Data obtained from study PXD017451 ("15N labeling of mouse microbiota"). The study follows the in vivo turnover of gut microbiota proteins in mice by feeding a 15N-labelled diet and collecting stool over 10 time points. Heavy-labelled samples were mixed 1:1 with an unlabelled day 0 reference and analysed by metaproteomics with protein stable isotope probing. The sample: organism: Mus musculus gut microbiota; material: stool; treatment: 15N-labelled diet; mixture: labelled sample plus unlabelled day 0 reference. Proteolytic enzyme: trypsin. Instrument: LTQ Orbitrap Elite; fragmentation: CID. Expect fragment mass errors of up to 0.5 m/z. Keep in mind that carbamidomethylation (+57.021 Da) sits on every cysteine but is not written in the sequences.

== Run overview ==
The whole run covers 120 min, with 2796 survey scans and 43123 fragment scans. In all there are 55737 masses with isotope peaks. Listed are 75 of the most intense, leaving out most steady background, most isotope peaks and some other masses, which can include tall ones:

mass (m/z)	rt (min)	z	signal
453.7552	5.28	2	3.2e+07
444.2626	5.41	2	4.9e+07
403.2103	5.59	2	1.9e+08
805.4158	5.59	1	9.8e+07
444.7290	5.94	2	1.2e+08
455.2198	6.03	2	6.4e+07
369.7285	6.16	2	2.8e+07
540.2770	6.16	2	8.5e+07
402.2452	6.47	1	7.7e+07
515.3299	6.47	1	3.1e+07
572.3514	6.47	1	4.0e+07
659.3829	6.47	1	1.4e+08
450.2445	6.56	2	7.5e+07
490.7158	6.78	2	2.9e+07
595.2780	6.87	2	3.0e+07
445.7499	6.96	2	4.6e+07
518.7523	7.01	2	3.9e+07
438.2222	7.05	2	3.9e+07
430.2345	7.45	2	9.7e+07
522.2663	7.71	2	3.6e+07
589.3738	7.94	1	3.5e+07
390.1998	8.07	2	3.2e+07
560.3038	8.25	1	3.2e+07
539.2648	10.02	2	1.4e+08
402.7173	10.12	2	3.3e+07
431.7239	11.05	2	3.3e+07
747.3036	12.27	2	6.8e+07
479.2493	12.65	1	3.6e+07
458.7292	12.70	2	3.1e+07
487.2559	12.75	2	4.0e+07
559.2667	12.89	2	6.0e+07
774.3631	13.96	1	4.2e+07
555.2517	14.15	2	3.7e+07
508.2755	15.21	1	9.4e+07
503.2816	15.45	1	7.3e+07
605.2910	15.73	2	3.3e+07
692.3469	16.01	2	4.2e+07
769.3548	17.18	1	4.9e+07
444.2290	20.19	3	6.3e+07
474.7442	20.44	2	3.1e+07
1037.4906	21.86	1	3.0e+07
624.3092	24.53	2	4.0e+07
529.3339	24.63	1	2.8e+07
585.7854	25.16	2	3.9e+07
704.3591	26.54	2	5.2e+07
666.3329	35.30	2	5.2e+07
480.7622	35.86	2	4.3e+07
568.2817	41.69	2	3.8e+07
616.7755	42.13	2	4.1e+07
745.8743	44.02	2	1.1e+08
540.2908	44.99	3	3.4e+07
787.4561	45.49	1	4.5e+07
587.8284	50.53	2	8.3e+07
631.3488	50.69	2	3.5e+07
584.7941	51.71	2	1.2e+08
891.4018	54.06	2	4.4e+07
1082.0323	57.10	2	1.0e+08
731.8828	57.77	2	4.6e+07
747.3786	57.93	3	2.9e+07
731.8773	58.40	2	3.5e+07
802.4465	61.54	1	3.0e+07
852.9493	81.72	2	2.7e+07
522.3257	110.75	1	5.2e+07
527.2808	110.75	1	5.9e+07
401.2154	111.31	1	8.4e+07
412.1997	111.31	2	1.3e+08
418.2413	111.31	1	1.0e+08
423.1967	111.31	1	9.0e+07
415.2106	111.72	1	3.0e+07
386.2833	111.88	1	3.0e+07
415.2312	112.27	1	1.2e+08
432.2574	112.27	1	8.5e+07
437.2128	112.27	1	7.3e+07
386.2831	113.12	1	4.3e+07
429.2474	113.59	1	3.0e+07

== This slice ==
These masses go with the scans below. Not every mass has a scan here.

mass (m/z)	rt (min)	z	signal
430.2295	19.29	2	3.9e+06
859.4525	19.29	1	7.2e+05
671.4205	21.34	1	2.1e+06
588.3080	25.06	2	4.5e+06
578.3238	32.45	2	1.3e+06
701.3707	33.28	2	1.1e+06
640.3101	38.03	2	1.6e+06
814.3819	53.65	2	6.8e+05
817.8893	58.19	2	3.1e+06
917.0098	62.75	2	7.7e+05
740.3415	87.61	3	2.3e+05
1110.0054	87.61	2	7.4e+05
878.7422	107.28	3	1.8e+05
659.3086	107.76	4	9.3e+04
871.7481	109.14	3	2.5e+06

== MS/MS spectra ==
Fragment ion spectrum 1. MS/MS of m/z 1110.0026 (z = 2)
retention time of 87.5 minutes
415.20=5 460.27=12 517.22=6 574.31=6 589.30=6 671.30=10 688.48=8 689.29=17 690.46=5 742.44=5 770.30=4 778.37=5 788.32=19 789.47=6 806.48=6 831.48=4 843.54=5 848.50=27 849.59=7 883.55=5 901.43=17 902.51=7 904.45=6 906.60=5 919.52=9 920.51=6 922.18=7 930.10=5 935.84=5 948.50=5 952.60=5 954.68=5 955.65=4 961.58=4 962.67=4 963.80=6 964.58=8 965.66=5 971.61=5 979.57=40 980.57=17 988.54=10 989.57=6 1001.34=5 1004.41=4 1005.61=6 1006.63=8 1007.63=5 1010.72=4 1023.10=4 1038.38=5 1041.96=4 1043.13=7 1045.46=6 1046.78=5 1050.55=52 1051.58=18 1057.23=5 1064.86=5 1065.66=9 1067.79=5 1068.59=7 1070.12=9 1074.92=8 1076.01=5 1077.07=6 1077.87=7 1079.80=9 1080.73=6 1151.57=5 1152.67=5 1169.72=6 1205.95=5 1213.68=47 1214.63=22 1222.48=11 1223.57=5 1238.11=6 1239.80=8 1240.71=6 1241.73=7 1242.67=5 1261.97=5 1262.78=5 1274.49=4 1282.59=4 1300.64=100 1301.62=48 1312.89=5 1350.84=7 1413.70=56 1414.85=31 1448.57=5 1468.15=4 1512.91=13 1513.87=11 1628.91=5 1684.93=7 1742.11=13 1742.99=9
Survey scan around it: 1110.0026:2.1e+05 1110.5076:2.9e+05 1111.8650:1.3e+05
Shortlist:
* EYGGAGGDVLSYAMCVEELAK - 99%
Fragment annotation: 460.27 [b5-H2O+ or y4+], 517.22 [b6-H2O+], 574.31 [b7-H2O+], 688.48 [y6+], 689.29 [b8-H2O+], 690.46 [b8-H2O+ isotope], 778.37 [a9+], 788.32 [b9-H2O+], 789.47 [b9-H2O+ isotope], 806.48 [b9+], 831.48 [y7-NH3+], 848.50 [y7+], 849.59 [y7+ isotope], 901.43 [b10-H2O+], 902.51 [b10-H2O+ isotope], 919.52 [b10+], 920.51 [b10+ isotope], 961.58 [y8-H2O+], 979.57 [y8+], 980.57 [y8+ isotope], 988.54 [b11-H2O+], 989.57 [b11-H2O+ isotope], 1006.63 [b11+], 1007.63 [b11+ isotope], 1050.55 [y9+], 1051.58 [y9+ isotope], 1151.57 [b12-H2O+], 1152.67 [b12-H2O+ isotope], 1169.72 [b12+], 1213.68 [y10+], 1214.63 [y10+ isotope], 1222.48 [b13-H2O+], 1223.57 [b13-H2O+ isotope], 1282.59 [y11-H2O+], 1300.64 [y11+], 1301.62 [y11+ isotope], 1413.70 [y12+], 1414.85 [y12+ isotope], 1512.91 [y13+], 1513.87 [y13+ isotope], 1684.93 [y15+]

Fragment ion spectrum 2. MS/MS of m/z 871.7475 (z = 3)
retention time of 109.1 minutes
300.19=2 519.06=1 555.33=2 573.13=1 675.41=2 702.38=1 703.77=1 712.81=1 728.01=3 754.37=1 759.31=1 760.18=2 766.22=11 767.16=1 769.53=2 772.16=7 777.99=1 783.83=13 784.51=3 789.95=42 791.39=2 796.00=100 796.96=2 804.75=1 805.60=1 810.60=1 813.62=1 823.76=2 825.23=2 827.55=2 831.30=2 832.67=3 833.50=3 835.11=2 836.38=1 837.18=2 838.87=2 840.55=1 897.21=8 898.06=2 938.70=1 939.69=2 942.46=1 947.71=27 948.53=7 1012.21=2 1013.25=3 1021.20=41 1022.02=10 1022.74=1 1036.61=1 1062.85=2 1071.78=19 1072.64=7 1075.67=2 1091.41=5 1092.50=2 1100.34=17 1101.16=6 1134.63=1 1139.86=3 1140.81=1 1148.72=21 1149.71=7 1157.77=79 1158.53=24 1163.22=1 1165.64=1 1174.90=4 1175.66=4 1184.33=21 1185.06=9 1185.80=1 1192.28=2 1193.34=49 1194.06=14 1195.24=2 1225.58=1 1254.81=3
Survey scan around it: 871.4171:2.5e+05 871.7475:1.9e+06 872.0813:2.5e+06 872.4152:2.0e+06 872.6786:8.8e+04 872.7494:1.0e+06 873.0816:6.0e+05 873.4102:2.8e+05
Shortlist:
* DLAN[Deamidated]GTFTEQEIQEFVDHFIMK - 85%
Fragment annotation: 766.22 [y19-H2O+++], 796.00 [y20+++], 832.67 [y13++], 897.21 [y14++], 947.71 [y15++], 1021.20 [y16++], 1071.78 [y17++], 1100.34 [y18++], 1148.72 [y19-H2O++ or y9-NH3+], 1157.77 [y19++], 1184.33 [y20-H2O++], 1193.34 [y20++]

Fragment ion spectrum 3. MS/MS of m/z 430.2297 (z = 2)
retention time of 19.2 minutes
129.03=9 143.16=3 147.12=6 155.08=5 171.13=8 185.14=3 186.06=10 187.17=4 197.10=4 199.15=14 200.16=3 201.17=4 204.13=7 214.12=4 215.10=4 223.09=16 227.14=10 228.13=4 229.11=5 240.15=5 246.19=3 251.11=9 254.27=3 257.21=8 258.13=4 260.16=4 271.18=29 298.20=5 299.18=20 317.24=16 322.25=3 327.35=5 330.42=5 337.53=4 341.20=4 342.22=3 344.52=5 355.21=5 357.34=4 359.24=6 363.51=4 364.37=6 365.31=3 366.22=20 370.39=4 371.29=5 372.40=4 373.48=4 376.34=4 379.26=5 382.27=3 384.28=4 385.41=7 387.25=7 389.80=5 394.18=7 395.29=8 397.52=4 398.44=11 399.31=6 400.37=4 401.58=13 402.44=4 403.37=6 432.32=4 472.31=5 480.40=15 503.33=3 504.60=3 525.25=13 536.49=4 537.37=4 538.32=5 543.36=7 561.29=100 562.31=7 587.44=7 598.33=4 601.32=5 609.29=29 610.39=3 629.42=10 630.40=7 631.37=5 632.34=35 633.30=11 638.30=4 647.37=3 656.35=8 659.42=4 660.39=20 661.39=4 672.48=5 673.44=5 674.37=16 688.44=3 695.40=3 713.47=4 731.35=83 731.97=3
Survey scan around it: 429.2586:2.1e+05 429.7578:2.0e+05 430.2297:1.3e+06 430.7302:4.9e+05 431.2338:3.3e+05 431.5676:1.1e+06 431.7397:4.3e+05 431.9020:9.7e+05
Shortlist:
* GAGLEDLGK - 99%
Fragment annotation: 129.03 [b2+], 147.12 [y1+], 186.06 [b3+], 204.13 [y2+], 271.18 [a4+], 299.18 [b4+], 317.24 [y3+], 366.22 [y7++], 432.32 [y4+], 525.25 [b6-H2O+], 561.29 [y5+], 562.31 [y5+ isotope], 638.30 [b7-H2O+], 656.35 [b7+], 674.37 [y6+], 731.35 [y7+]

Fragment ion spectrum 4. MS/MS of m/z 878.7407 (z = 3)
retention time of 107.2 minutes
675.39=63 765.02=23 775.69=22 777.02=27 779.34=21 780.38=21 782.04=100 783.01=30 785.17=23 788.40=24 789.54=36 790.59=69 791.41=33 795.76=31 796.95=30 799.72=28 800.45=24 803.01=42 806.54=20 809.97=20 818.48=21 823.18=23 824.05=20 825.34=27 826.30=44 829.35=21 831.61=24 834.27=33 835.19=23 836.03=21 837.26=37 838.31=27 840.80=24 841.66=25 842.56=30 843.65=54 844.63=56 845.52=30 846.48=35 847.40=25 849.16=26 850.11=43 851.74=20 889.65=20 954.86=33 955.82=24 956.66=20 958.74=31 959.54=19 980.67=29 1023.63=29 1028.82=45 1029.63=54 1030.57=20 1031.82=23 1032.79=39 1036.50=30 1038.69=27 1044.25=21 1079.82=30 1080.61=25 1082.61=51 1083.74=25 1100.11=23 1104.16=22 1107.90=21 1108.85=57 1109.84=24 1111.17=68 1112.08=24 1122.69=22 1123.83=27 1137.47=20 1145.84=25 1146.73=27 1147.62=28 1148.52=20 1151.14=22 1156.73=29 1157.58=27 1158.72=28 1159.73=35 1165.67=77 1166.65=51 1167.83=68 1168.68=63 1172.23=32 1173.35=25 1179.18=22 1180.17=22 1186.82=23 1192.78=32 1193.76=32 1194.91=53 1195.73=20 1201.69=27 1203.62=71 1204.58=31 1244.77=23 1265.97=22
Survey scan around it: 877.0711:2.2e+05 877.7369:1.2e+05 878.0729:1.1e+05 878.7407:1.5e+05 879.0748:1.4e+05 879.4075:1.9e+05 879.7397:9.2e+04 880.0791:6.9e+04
Relative to scan 2, the neutral mass is about 20.98 Da heavier. Moved by the same mass, divided by the ion's charge: that scan's y13++ to 843.65, y17++ to 1082.61, y18++ to 1111.17, y20++ to 1203.62, y20+++ to 803.01.
Shortlist:
* DLANGTFTEQEIQEFVDHFIMK + a sodium ion in place of a proton (+21.982 Da) (site open) - 90%
Fragment annotation: 675.39 [y5+], 790.59 [y6+], 791.41 [y6+ isotope], 803.01 [y20+++], 843.65 [y13++], 889.65 [y7+], 958.74 [y15++], 980.67 [b17++], 1036.50 [y8+], 1082.61 [y17++], 1111.17 [y18++], 1122.69 [b19++], 1165.67 [y9+], 1166.65 [y9+ isotope], 1179.18 [b20++], 1203.62 [y20++], 1244.77 [b21++]

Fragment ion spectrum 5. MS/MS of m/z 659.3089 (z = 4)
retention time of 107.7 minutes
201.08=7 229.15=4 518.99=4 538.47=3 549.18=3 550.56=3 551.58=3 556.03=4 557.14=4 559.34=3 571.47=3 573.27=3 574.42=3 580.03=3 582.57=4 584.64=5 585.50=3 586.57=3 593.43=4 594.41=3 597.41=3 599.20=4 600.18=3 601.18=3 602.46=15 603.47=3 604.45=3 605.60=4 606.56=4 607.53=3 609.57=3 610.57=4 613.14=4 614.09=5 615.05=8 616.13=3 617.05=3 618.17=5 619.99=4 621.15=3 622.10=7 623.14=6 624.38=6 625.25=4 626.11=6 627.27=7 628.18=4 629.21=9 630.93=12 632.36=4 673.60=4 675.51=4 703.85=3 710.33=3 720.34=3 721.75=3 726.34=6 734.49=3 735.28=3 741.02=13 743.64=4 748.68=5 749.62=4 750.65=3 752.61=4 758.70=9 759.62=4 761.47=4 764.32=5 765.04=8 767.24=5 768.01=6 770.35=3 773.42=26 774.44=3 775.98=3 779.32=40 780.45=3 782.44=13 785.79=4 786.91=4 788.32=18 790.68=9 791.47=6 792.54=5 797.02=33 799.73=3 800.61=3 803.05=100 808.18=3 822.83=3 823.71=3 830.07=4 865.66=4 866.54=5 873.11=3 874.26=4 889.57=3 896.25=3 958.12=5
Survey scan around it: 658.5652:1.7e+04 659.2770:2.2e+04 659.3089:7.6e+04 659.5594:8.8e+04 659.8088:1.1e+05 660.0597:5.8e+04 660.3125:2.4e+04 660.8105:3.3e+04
Shortlist:
* DLANGTFTEQEIQEFVDHFIMK plus a sodium ion in place of a proton (+21.982 Da), site not determined - 90%
Fragment annotation: 229.15 [b2+], 615.05 [b11++], 741.02 [y18+++], 773.42 [y6-NH3+ or y19-H2O+++], 779.32 [y12++ or y19+++], 790.68 [y6+ or b14-H2O++], 797.02 [y20-H2O+++], 803.05 [y20+++]

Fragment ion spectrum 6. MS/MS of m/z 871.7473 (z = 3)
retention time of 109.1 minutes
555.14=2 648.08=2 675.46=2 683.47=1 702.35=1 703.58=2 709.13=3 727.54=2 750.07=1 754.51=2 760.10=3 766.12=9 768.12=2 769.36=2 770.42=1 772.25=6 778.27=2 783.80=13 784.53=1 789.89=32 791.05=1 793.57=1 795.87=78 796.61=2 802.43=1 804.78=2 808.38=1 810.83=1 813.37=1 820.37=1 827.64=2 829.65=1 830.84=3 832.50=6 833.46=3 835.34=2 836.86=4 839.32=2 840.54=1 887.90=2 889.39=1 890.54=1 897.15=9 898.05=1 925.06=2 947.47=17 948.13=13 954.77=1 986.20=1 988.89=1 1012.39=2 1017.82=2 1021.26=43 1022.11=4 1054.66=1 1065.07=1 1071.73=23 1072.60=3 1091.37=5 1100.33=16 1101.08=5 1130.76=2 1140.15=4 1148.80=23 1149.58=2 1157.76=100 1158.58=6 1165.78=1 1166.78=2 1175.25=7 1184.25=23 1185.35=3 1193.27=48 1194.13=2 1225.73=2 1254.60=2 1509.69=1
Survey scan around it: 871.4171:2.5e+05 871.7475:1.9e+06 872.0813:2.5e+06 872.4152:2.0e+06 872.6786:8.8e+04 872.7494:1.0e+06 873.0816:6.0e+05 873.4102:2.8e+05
Same precursor as scan 2 and at about the same time. Shared peaks include scan 2's y14++, y15++, y16++, y17++, y18++, y19++, y20++ and y20+++.
Shortlist:
* DLAN[Deamidated]GTFTEQEIQEFVDHFIMK - 80%
* DLANGTFTEQ[Deamidated]EIQEFVDHFIMK - 5%
* DLANGTFTEQEIQ[Deamidated]EFVDHFIMK - 5%
The peaks do not settle the modification site.
Fragment annotation (best match): 766.12 [y19-H2O+++], 795.87 [y20+++], 832.50 [y13++], 897.15 [y14++], 947.47 [y15++], 1021.26 [y16++], 1071.73 [y17++], 1100.33 [y18++], 1148.80 [y19-H2O++], 1157.76 [y19++], 1184.25 [y20-H2O++], 1193.27 [y20++]

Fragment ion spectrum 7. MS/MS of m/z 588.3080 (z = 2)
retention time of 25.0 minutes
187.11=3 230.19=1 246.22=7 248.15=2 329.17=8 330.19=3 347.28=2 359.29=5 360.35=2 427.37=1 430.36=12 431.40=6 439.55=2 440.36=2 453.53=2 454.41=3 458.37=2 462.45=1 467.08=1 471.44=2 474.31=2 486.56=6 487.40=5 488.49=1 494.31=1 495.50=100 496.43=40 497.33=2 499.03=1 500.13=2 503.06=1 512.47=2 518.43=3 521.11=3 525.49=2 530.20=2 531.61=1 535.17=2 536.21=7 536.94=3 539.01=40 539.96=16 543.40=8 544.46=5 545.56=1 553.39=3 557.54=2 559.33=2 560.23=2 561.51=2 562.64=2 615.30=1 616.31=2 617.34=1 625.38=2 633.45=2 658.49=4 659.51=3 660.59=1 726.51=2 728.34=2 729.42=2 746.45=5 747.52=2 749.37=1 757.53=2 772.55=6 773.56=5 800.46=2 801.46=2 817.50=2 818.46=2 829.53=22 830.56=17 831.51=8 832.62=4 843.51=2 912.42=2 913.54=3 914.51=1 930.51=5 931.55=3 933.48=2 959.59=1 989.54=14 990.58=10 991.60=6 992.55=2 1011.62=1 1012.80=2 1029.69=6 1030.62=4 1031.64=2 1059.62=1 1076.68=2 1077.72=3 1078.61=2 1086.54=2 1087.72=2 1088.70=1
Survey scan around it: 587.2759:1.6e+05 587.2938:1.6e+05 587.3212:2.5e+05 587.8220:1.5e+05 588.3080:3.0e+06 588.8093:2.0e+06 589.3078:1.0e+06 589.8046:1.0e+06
Shortlist:
* VSCGNDIALVK - 99%
Fragment annotation: 187.11 [b2+], 246.22 [y2+], 329.17 [b3-H2O+], 359.29 [y3+], 430.36 [y4+], 495.50 [y9++], 539.01 [y10++], 543.40 [y5+], 658.49 [y6+], 728.34 [b7-H2O+], 729.42 [b7-NH3+], 746.45 [b7+], 747.52 [b7+ isotope], 772.55 [y7+], 829.53 [y8+], 912.42 [b9-H2O+], 913.54 [b9-NH3+], 914.51 [b9-NH3+ isotope], 930.51 [b9+], 931.55 [b9+ isotope], 989.54 [y9+], 990.58 [y9+ isotope], 1029.69 [b10+], 1030.62 [b10+ isotope], 1076.68 [y10+]

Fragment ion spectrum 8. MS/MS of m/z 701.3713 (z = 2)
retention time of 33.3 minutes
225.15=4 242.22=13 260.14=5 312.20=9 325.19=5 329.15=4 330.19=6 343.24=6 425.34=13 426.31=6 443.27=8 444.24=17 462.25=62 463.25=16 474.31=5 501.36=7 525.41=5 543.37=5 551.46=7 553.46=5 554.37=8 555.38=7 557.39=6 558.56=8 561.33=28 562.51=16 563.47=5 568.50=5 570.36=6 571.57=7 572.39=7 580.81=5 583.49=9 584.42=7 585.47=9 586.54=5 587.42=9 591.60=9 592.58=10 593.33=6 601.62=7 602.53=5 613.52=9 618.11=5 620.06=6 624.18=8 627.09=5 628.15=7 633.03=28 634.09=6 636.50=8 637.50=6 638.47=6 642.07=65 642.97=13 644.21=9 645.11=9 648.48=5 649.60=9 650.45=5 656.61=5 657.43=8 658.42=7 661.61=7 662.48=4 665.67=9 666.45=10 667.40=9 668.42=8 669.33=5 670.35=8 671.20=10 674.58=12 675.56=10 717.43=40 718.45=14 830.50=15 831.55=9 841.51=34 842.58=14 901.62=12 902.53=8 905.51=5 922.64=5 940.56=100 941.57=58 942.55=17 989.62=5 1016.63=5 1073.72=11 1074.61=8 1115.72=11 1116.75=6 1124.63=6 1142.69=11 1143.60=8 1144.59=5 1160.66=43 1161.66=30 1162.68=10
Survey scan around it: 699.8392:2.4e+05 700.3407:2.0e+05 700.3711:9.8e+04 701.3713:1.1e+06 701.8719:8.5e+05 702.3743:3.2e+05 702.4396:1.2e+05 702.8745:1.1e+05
Shortlist:
* LQSGDALRVPSGTT - 99%
Fragment annotation: 225.15 [b2-NH3+], 242.22 [b2+], 260.14 [y3-H2O+], 312.20 [b3-NH3+], 329.15 [b3+], 444.24 [y5-H2O+], 462.25 [y5+], 463.25 [y5+ isotope], 501.36 [b5+], 543.37 [y6-H2O+], 554.37 [b6-H2O+], 561.33 [y6+], 580.81 [y12++], 642.07 [b13++], 645.11 [y13++], 657.43 [a7+], 717.43 [y7+], 718.45 [y7+ isotope], 830.50 [y8+], 831.55 [y8+ isotope], 841.51 [b8+], 842.58 [b8+ isotope], 901.62 [y9+], 902.53 [y9+ isotope], 922.64 [b9-H2O+], 940.56 [b9+], 941.57 [b9+ isotope], 1016.63 [y10+], 1073.72 [y11+], 1074.61 [y11+ isotope], 1124.63 [b11+], 1160.66 [y12+], 1161.66 [y12+ isotope]

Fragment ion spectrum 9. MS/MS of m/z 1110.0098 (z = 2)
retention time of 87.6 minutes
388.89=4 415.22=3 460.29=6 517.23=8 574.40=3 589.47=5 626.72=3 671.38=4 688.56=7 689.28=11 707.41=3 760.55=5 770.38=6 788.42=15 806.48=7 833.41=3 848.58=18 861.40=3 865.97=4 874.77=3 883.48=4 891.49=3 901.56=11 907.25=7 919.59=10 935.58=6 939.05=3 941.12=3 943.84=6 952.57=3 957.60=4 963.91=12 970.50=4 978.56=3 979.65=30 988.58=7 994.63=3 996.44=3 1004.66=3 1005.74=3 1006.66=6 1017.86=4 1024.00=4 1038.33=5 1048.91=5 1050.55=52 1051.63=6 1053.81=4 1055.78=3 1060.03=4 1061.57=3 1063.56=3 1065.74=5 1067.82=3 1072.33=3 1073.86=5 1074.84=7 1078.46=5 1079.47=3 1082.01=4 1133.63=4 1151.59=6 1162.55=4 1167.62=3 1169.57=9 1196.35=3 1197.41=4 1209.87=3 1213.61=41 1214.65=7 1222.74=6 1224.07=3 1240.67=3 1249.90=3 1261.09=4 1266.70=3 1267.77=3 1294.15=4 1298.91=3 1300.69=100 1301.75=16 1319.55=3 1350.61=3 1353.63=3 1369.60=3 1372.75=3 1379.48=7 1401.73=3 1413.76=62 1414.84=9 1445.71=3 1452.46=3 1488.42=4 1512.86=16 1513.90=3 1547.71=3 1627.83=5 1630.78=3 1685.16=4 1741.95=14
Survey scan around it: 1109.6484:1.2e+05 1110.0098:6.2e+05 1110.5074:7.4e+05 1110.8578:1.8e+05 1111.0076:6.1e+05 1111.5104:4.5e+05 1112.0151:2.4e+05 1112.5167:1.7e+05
The same precursor as scan 1 and at about the same time. Shared peaks include that scan's y6+, y7+, y8+, y9+, y10+, y11+, y12+ and y13+.
Shortlist:
* EYGGAGGDVLSYAMCVEELAK - 99%
Fragment annotation: 517.23 [b6-H2O+], 574.40 [b7-H2O+], 589.47 [y5+], 688.56 [y6+], 689.28 [b8-H2O+], 707.41 [b8+], 788.42 [b9-H2O+], 806.48 [b9+], 848.58 [y7+], 901.56 [b10-H2O+], 919.59 [b10+], 963.91 [y19++], 979.65 [y8+], 988.58 [b11-H2O+], 1006.66 [b11+], 1050.55 [y9+], 1051.63 [y9+ isotope], 1151.59 [b12-H2O+], 1169.57 [b12+], 1213.61 [y10+], 1214.65 [y10+ isotope], 1222.74 [b13-H2O+], 1240.67 [b13+], 1300.69 [y11+], 1301.75 [y11+ isotope], 1353.63 [b14-H2O+], 1413.76 [y12+], 1414.84 [y12+ isotope], 1512.86 [y13+], 1513.90 [y13+ isotope], 1627.83 [y14+], 1630.78 [b16+], 1741.95 [y16+]

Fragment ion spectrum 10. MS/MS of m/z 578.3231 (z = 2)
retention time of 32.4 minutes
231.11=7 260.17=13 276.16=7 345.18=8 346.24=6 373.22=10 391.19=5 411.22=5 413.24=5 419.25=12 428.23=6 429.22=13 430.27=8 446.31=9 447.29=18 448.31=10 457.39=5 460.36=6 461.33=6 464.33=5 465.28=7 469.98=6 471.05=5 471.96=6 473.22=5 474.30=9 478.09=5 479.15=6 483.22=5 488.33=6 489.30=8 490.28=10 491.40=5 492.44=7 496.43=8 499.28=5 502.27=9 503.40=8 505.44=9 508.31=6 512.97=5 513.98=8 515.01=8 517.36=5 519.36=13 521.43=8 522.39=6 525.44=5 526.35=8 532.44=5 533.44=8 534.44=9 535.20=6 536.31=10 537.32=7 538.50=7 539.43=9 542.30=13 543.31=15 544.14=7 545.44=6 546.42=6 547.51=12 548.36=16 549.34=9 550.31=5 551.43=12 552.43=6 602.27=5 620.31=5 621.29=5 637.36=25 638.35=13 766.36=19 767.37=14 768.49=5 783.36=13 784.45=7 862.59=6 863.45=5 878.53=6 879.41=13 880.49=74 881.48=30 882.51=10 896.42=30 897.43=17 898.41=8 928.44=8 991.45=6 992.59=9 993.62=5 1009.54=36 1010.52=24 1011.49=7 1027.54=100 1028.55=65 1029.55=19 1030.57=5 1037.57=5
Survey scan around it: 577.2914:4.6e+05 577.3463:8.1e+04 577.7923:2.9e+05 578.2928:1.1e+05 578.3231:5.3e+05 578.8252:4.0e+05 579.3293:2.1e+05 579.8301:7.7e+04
Shortlist:
* KFNETYLLK - 99%
Fragment annotation: 260.17 [y2+], 276.16 [b2+], 373.22 [b3-NH3+ or y3+], 502.27 [b4-NH3+], 505.44 [b8++ or y8-H2O++], 519.36 [b4+ or y4-NH3+], 536.31 [y4+], 602.27 [b5-H2O+], 637.36 [y5+], 638.35 [y5+ isotope], 766.36 [y6+ or b6-NH3+], 783.36 [b6+], 784.45 [b6+ isotope], 878.53 [b7-H2O+], 879.41 [b7-NH3+], 880.49 [y7+], 881.48 [y7+ isotope], 896.42 [b7+], 897.43 [b7+ isotope], 991.45 [b8-H2O+], 992.59 [b8-NH3+], 993.62 [b8-NH3+ isotope], 1009.54 [b8+], 1027.54 [y8+], 1028.55 [y8+ isotope]

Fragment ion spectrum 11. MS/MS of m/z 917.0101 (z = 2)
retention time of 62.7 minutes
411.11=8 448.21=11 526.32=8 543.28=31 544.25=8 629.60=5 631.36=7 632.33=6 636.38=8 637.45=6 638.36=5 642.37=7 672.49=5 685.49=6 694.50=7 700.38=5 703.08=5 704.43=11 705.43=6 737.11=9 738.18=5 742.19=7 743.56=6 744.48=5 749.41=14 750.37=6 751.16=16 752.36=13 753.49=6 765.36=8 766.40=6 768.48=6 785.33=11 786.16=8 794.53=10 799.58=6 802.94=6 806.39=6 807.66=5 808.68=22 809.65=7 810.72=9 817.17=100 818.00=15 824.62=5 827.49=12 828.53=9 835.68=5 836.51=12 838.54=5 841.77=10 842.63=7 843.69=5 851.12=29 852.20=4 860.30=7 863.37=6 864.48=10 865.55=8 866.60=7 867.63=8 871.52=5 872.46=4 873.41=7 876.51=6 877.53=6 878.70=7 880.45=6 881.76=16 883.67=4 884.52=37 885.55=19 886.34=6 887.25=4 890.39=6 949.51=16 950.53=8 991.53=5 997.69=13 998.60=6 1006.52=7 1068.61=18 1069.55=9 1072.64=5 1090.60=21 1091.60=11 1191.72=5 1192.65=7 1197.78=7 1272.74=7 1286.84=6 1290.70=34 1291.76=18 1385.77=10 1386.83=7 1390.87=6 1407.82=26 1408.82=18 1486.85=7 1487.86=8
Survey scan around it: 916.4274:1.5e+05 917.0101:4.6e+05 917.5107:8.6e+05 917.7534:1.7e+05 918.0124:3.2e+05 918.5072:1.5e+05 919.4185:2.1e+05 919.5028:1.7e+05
Shortlist:
* AEPQPLEAIGGKVPVTIN - 99%
Fragment annotation: 543.28 [y5+], 544.25 [y5+ isotope], 636.38 [b6+], 642.37 [y6+], 704.43 [y14++], 765.36 [b7+], 768.48 [y15++], 794.53 [b16++], 817.17 [y16++], 827.49 [y8+], 836.51 [b8+], 851.12 [b17++], 881.76 [y17++], 884.52 [y9+], 885.55 [y9+ isotope], 949.51 [b9+], 950.53 [b9+ isotope], 997.69 [y10+], 998.60 [y10+ isotope], 1006.52 [b10+], 1068.61 [y11+], 1069.55 [y11+ isotope], 1191.72 [b12+], 1272.74 [b13-H2O+], 1290.70 [b13+], 1291.76 [b13+ isotope], 1390.87 [y14-NH3+], 1407.82 [y14+], 1408.82 [y14+ isotope], 1486.85 [b15+], 1487.86 [b15+ isotope]

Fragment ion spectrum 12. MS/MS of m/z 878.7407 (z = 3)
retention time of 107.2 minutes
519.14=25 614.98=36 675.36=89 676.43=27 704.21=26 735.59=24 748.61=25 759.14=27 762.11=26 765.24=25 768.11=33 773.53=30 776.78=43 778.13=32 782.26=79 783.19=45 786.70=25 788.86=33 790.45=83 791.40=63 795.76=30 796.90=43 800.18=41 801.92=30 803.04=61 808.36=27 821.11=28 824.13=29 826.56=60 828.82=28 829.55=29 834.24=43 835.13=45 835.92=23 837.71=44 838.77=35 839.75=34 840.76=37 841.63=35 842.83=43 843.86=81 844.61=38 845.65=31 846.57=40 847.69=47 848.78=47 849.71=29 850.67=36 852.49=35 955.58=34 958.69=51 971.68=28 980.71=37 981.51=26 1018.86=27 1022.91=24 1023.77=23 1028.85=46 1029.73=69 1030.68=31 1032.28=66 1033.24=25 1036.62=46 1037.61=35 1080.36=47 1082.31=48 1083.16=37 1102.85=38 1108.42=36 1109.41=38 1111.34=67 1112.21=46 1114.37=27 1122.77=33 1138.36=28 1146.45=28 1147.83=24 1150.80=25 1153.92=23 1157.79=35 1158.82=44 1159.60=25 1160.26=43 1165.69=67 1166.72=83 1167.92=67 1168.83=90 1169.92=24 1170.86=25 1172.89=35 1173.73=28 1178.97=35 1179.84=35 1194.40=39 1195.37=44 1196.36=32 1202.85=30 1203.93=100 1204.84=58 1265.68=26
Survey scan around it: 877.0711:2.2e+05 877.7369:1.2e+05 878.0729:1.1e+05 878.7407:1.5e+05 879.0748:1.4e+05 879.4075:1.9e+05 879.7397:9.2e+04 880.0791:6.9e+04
Same precursor as scan 4 and at about the same time. A modification may sit on another residue here, which would move the fragments between the two sites. Recurring here: that scan's b19++, y5+, y6+, y8+, y9+, y15++, y18++ and y20++.
Shortlist:
* DLANGTFTEQEIQEFVDHFIMK with a sodium ion in place of a proton (+21.982 Da) (unlocalised) - 90%
Fragment annotation: 614.98 [b11++], 675.36 [y5+], 676.43 [y5+ isotope], 704.21 [y11++], 735.59 [b13++], 790.45 [y6+], 800.18 [b14++], 958.69 [y15++], 971.68 [b17-H2O++ or b9+], 980.71 [b17++], 1032.28 [y16++], 1036.62 [y8+], 1037.61 [y8+ isotope], 1111.34 [y18++], 1122.77 [b19++], 1165.69 [y9+], 1203.93 [y20++]

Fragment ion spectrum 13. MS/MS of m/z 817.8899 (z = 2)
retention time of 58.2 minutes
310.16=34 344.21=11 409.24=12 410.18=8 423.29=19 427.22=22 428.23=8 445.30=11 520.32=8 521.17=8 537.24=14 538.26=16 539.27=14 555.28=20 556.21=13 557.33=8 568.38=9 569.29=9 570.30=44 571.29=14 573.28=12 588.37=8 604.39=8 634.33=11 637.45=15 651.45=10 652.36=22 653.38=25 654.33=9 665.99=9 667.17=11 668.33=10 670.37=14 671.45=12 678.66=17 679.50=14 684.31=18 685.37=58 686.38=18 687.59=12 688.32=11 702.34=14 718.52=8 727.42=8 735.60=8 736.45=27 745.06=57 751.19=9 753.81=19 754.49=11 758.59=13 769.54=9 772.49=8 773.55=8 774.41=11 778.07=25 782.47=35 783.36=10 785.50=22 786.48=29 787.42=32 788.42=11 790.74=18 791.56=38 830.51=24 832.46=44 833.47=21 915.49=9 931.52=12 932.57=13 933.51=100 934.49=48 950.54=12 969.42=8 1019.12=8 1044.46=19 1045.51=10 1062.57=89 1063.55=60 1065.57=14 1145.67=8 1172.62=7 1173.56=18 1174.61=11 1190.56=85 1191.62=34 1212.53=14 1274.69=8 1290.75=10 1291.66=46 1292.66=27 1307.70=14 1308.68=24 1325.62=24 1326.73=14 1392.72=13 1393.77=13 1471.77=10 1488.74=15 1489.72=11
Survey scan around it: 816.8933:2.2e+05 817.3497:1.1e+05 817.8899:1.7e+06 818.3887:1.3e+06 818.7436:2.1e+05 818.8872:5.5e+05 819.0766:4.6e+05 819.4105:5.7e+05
Shortlist:
* GANTTQETFDFIYK - 99%
Fragment annotation: 310.16 [y2+], 344.21 [b4+], 423.29 [y3+], 427.22 [b5-H2O+], 445.30 [b5+], 555.28 [b6-H2O+], 570.30 [y4+], 571.29 [y4+ isotope], 573.28 [b6+], 684.31 [b7-H2O+], 685.37 [y5+], 686.38 [y5+ isotope], 702.34 [b7+], 832.46 [y6+], 833.47 [y6+ isotope], 915.49 [y7-H2O+], 933.51 [y7+], 934.49 [y7+ isotope], 950.54 [b9+], 1062.57 [y8+], 1063.55 [y8+ isotope], 1065.57 [b10+], 1172.62 [y9-H2O+], 1173.56 [y9-NH3+], 1174.61 [y9-NH3+ isotope], 1190.56 [y9+], 1191.62 [y9+ isotope], 1212.53 [b11+], 1274.69 [y10-NH3+], 1291.66 [y10+], 1292.66 [y10+ isotope], 1307.70 [b12-H2O+], 1308.68 [b12-NH3+], 1325.62 [b12+], 1326.73 [b12+ isotope], 1392.72 [y11+], 1393.77 [y11+ isotope], 1488.74 [b13+ or y12-H2O+]

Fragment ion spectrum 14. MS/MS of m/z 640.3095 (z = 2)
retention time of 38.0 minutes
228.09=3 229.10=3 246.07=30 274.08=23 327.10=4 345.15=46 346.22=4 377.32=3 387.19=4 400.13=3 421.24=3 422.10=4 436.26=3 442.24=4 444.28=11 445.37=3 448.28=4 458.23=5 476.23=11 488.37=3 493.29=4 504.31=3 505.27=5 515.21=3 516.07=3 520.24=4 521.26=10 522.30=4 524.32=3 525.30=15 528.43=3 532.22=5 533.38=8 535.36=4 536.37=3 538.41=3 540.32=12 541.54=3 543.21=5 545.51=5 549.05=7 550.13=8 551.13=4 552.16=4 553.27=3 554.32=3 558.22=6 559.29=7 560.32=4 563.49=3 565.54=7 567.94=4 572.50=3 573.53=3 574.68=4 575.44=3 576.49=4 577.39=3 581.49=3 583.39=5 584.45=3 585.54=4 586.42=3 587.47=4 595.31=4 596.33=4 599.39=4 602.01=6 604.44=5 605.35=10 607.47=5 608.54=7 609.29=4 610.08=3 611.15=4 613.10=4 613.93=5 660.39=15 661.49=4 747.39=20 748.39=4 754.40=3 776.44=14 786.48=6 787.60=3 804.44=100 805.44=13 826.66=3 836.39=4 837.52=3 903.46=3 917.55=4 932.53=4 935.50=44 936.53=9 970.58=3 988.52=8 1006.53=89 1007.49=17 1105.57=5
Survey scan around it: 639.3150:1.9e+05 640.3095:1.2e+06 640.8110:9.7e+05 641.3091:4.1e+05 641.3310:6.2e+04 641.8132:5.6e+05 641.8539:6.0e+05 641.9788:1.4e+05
Shortlist:
* CIAMGSTDGLVR - 99%
Fragment annotation: 246.07 [a2+], 274.08 [b2+ or y2+], 327.10 [b3-H2O+], 345.15 [b3+], 387.19 [y3+], 444.28 [y4+], 445.37 [y4+ isotope], 448.28 [a4+], 458.23 [b4-H2O+], 476.23 [b4+], 505.27 [a5+], 515.21 [b5-H2O+], 533.38 [b5+], 559.29 [y5+], 660.39 [y6+], 661.49 [y6+ isotope], 747.39 [y7+], 748.39 [y7+ isotope], 786.48 [y8-H2O+], 787.60 [y8-H2O+ isotope], 804.44 [y8+], 805.44 [y8+ isotope], 836.39 [b8+], 917.55 [y9-H2O+], 935.50 [y9+], 936.53 [y9+ isotope], 988.52 [y10-H2O+ or b10-H2O+], 1006.53 [y10+], 1007.49 [y10+ isotope], 1105.57 [b11+]

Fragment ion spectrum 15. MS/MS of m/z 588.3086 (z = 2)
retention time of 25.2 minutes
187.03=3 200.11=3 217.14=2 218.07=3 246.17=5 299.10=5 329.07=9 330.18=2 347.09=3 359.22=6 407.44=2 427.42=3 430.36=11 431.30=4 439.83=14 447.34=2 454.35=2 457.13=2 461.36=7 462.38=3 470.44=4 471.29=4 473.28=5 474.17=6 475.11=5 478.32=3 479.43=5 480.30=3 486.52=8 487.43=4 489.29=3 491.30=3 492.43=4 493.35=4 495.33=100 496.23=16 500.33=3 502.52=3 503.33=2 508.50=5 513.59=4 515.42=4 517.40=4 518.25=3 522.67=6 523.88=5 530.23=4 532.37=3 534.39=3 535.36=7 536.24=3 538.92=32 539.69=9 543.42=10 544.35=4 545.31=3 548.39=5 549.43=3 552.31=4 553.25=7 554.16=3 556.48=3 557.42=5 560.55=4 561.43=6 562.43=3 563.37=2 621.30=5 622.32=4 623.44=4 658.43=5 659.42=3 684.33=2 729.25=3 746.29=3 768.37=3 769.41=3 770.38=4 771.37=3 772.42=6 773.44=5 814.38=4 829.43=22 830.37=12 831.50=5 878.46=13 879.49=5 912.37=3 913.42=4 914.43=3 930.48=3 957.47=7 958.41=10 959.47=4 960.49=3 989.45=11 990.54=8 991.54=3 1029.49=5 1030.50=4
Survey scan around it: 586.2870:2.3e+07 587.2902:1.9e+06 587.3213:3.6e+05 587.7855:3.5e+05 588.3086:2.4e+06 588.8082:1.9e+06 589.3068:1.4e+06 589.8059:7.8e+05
The same precursor as scan 7 and at about the same time. Recurring here: scan 7's y4+, y5+, y6+, y7+, y8+, y9+, y9++ and y10++.
Shortlist:
* VSCGNDIALVK - 99%
Fragment annotation: 187.03 [b2+], 246.17 [y2+], 329.07 [b3-H2O+], 347.09 [b3+], 359.22 [y3+], 430.36 [y4+], 431.30 [y4+ isotope], 495.33 [y9++], 538.92 [y10++], 543.42 [y5+], 544.35 [y5+ isotope], 658.43 [y6+], 659.42 [y6+ isotope], 729.25 [b7-NH3+], 746.29 [b7+], 772.42 [y7+], 829.43 [y8+], 830.37 [y8+ isotope], 912.37 [b9-H2O+], 913.42 [b9-NH3+], 930.48 [b9+], 989.45 [y9+], 990.54 [y9+ isotope], 1029.49 [b10+], 1030.50 [b10+ isotope]

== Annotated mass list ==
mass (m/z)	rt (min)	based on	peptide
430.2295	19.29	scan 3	GAGLEDLGK
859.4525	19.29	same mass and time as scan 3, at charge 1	GAGLEDLGK
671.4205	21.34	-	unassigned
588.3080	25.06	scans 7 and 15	VSCGNDIALVK
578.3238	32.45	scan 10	KFNETYLLK
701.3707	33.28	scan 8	LQSGDALRVPSGTT
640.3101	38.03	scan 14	CIAMGSTDGLVR
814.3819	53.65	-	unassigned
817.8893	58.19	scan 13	GANTTQETFDFIYK
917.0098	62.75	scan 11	AEPQPLEAIGGKVPVTIN
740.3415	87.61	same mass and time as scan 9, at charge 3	EYGGAGGDVLSYAMCVEELAK
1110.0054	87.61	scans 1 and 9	EYGGAGGDVLSYAMCVEELAK
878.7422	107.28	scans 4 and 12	DLANGTFTEQEIQEFVDHFIMK plus a sodium ion in place of a proton (+21.982 Da), site not determined
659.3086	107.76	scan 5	DLANGTFTEQEIQEFVDHFIMK and a sodium ion in place of a proton (+21.982 Da), position not fixed by the fragments
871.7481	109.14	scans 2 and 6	DLAN[Deamidated]GTFTEQEIQEFVDHFIMK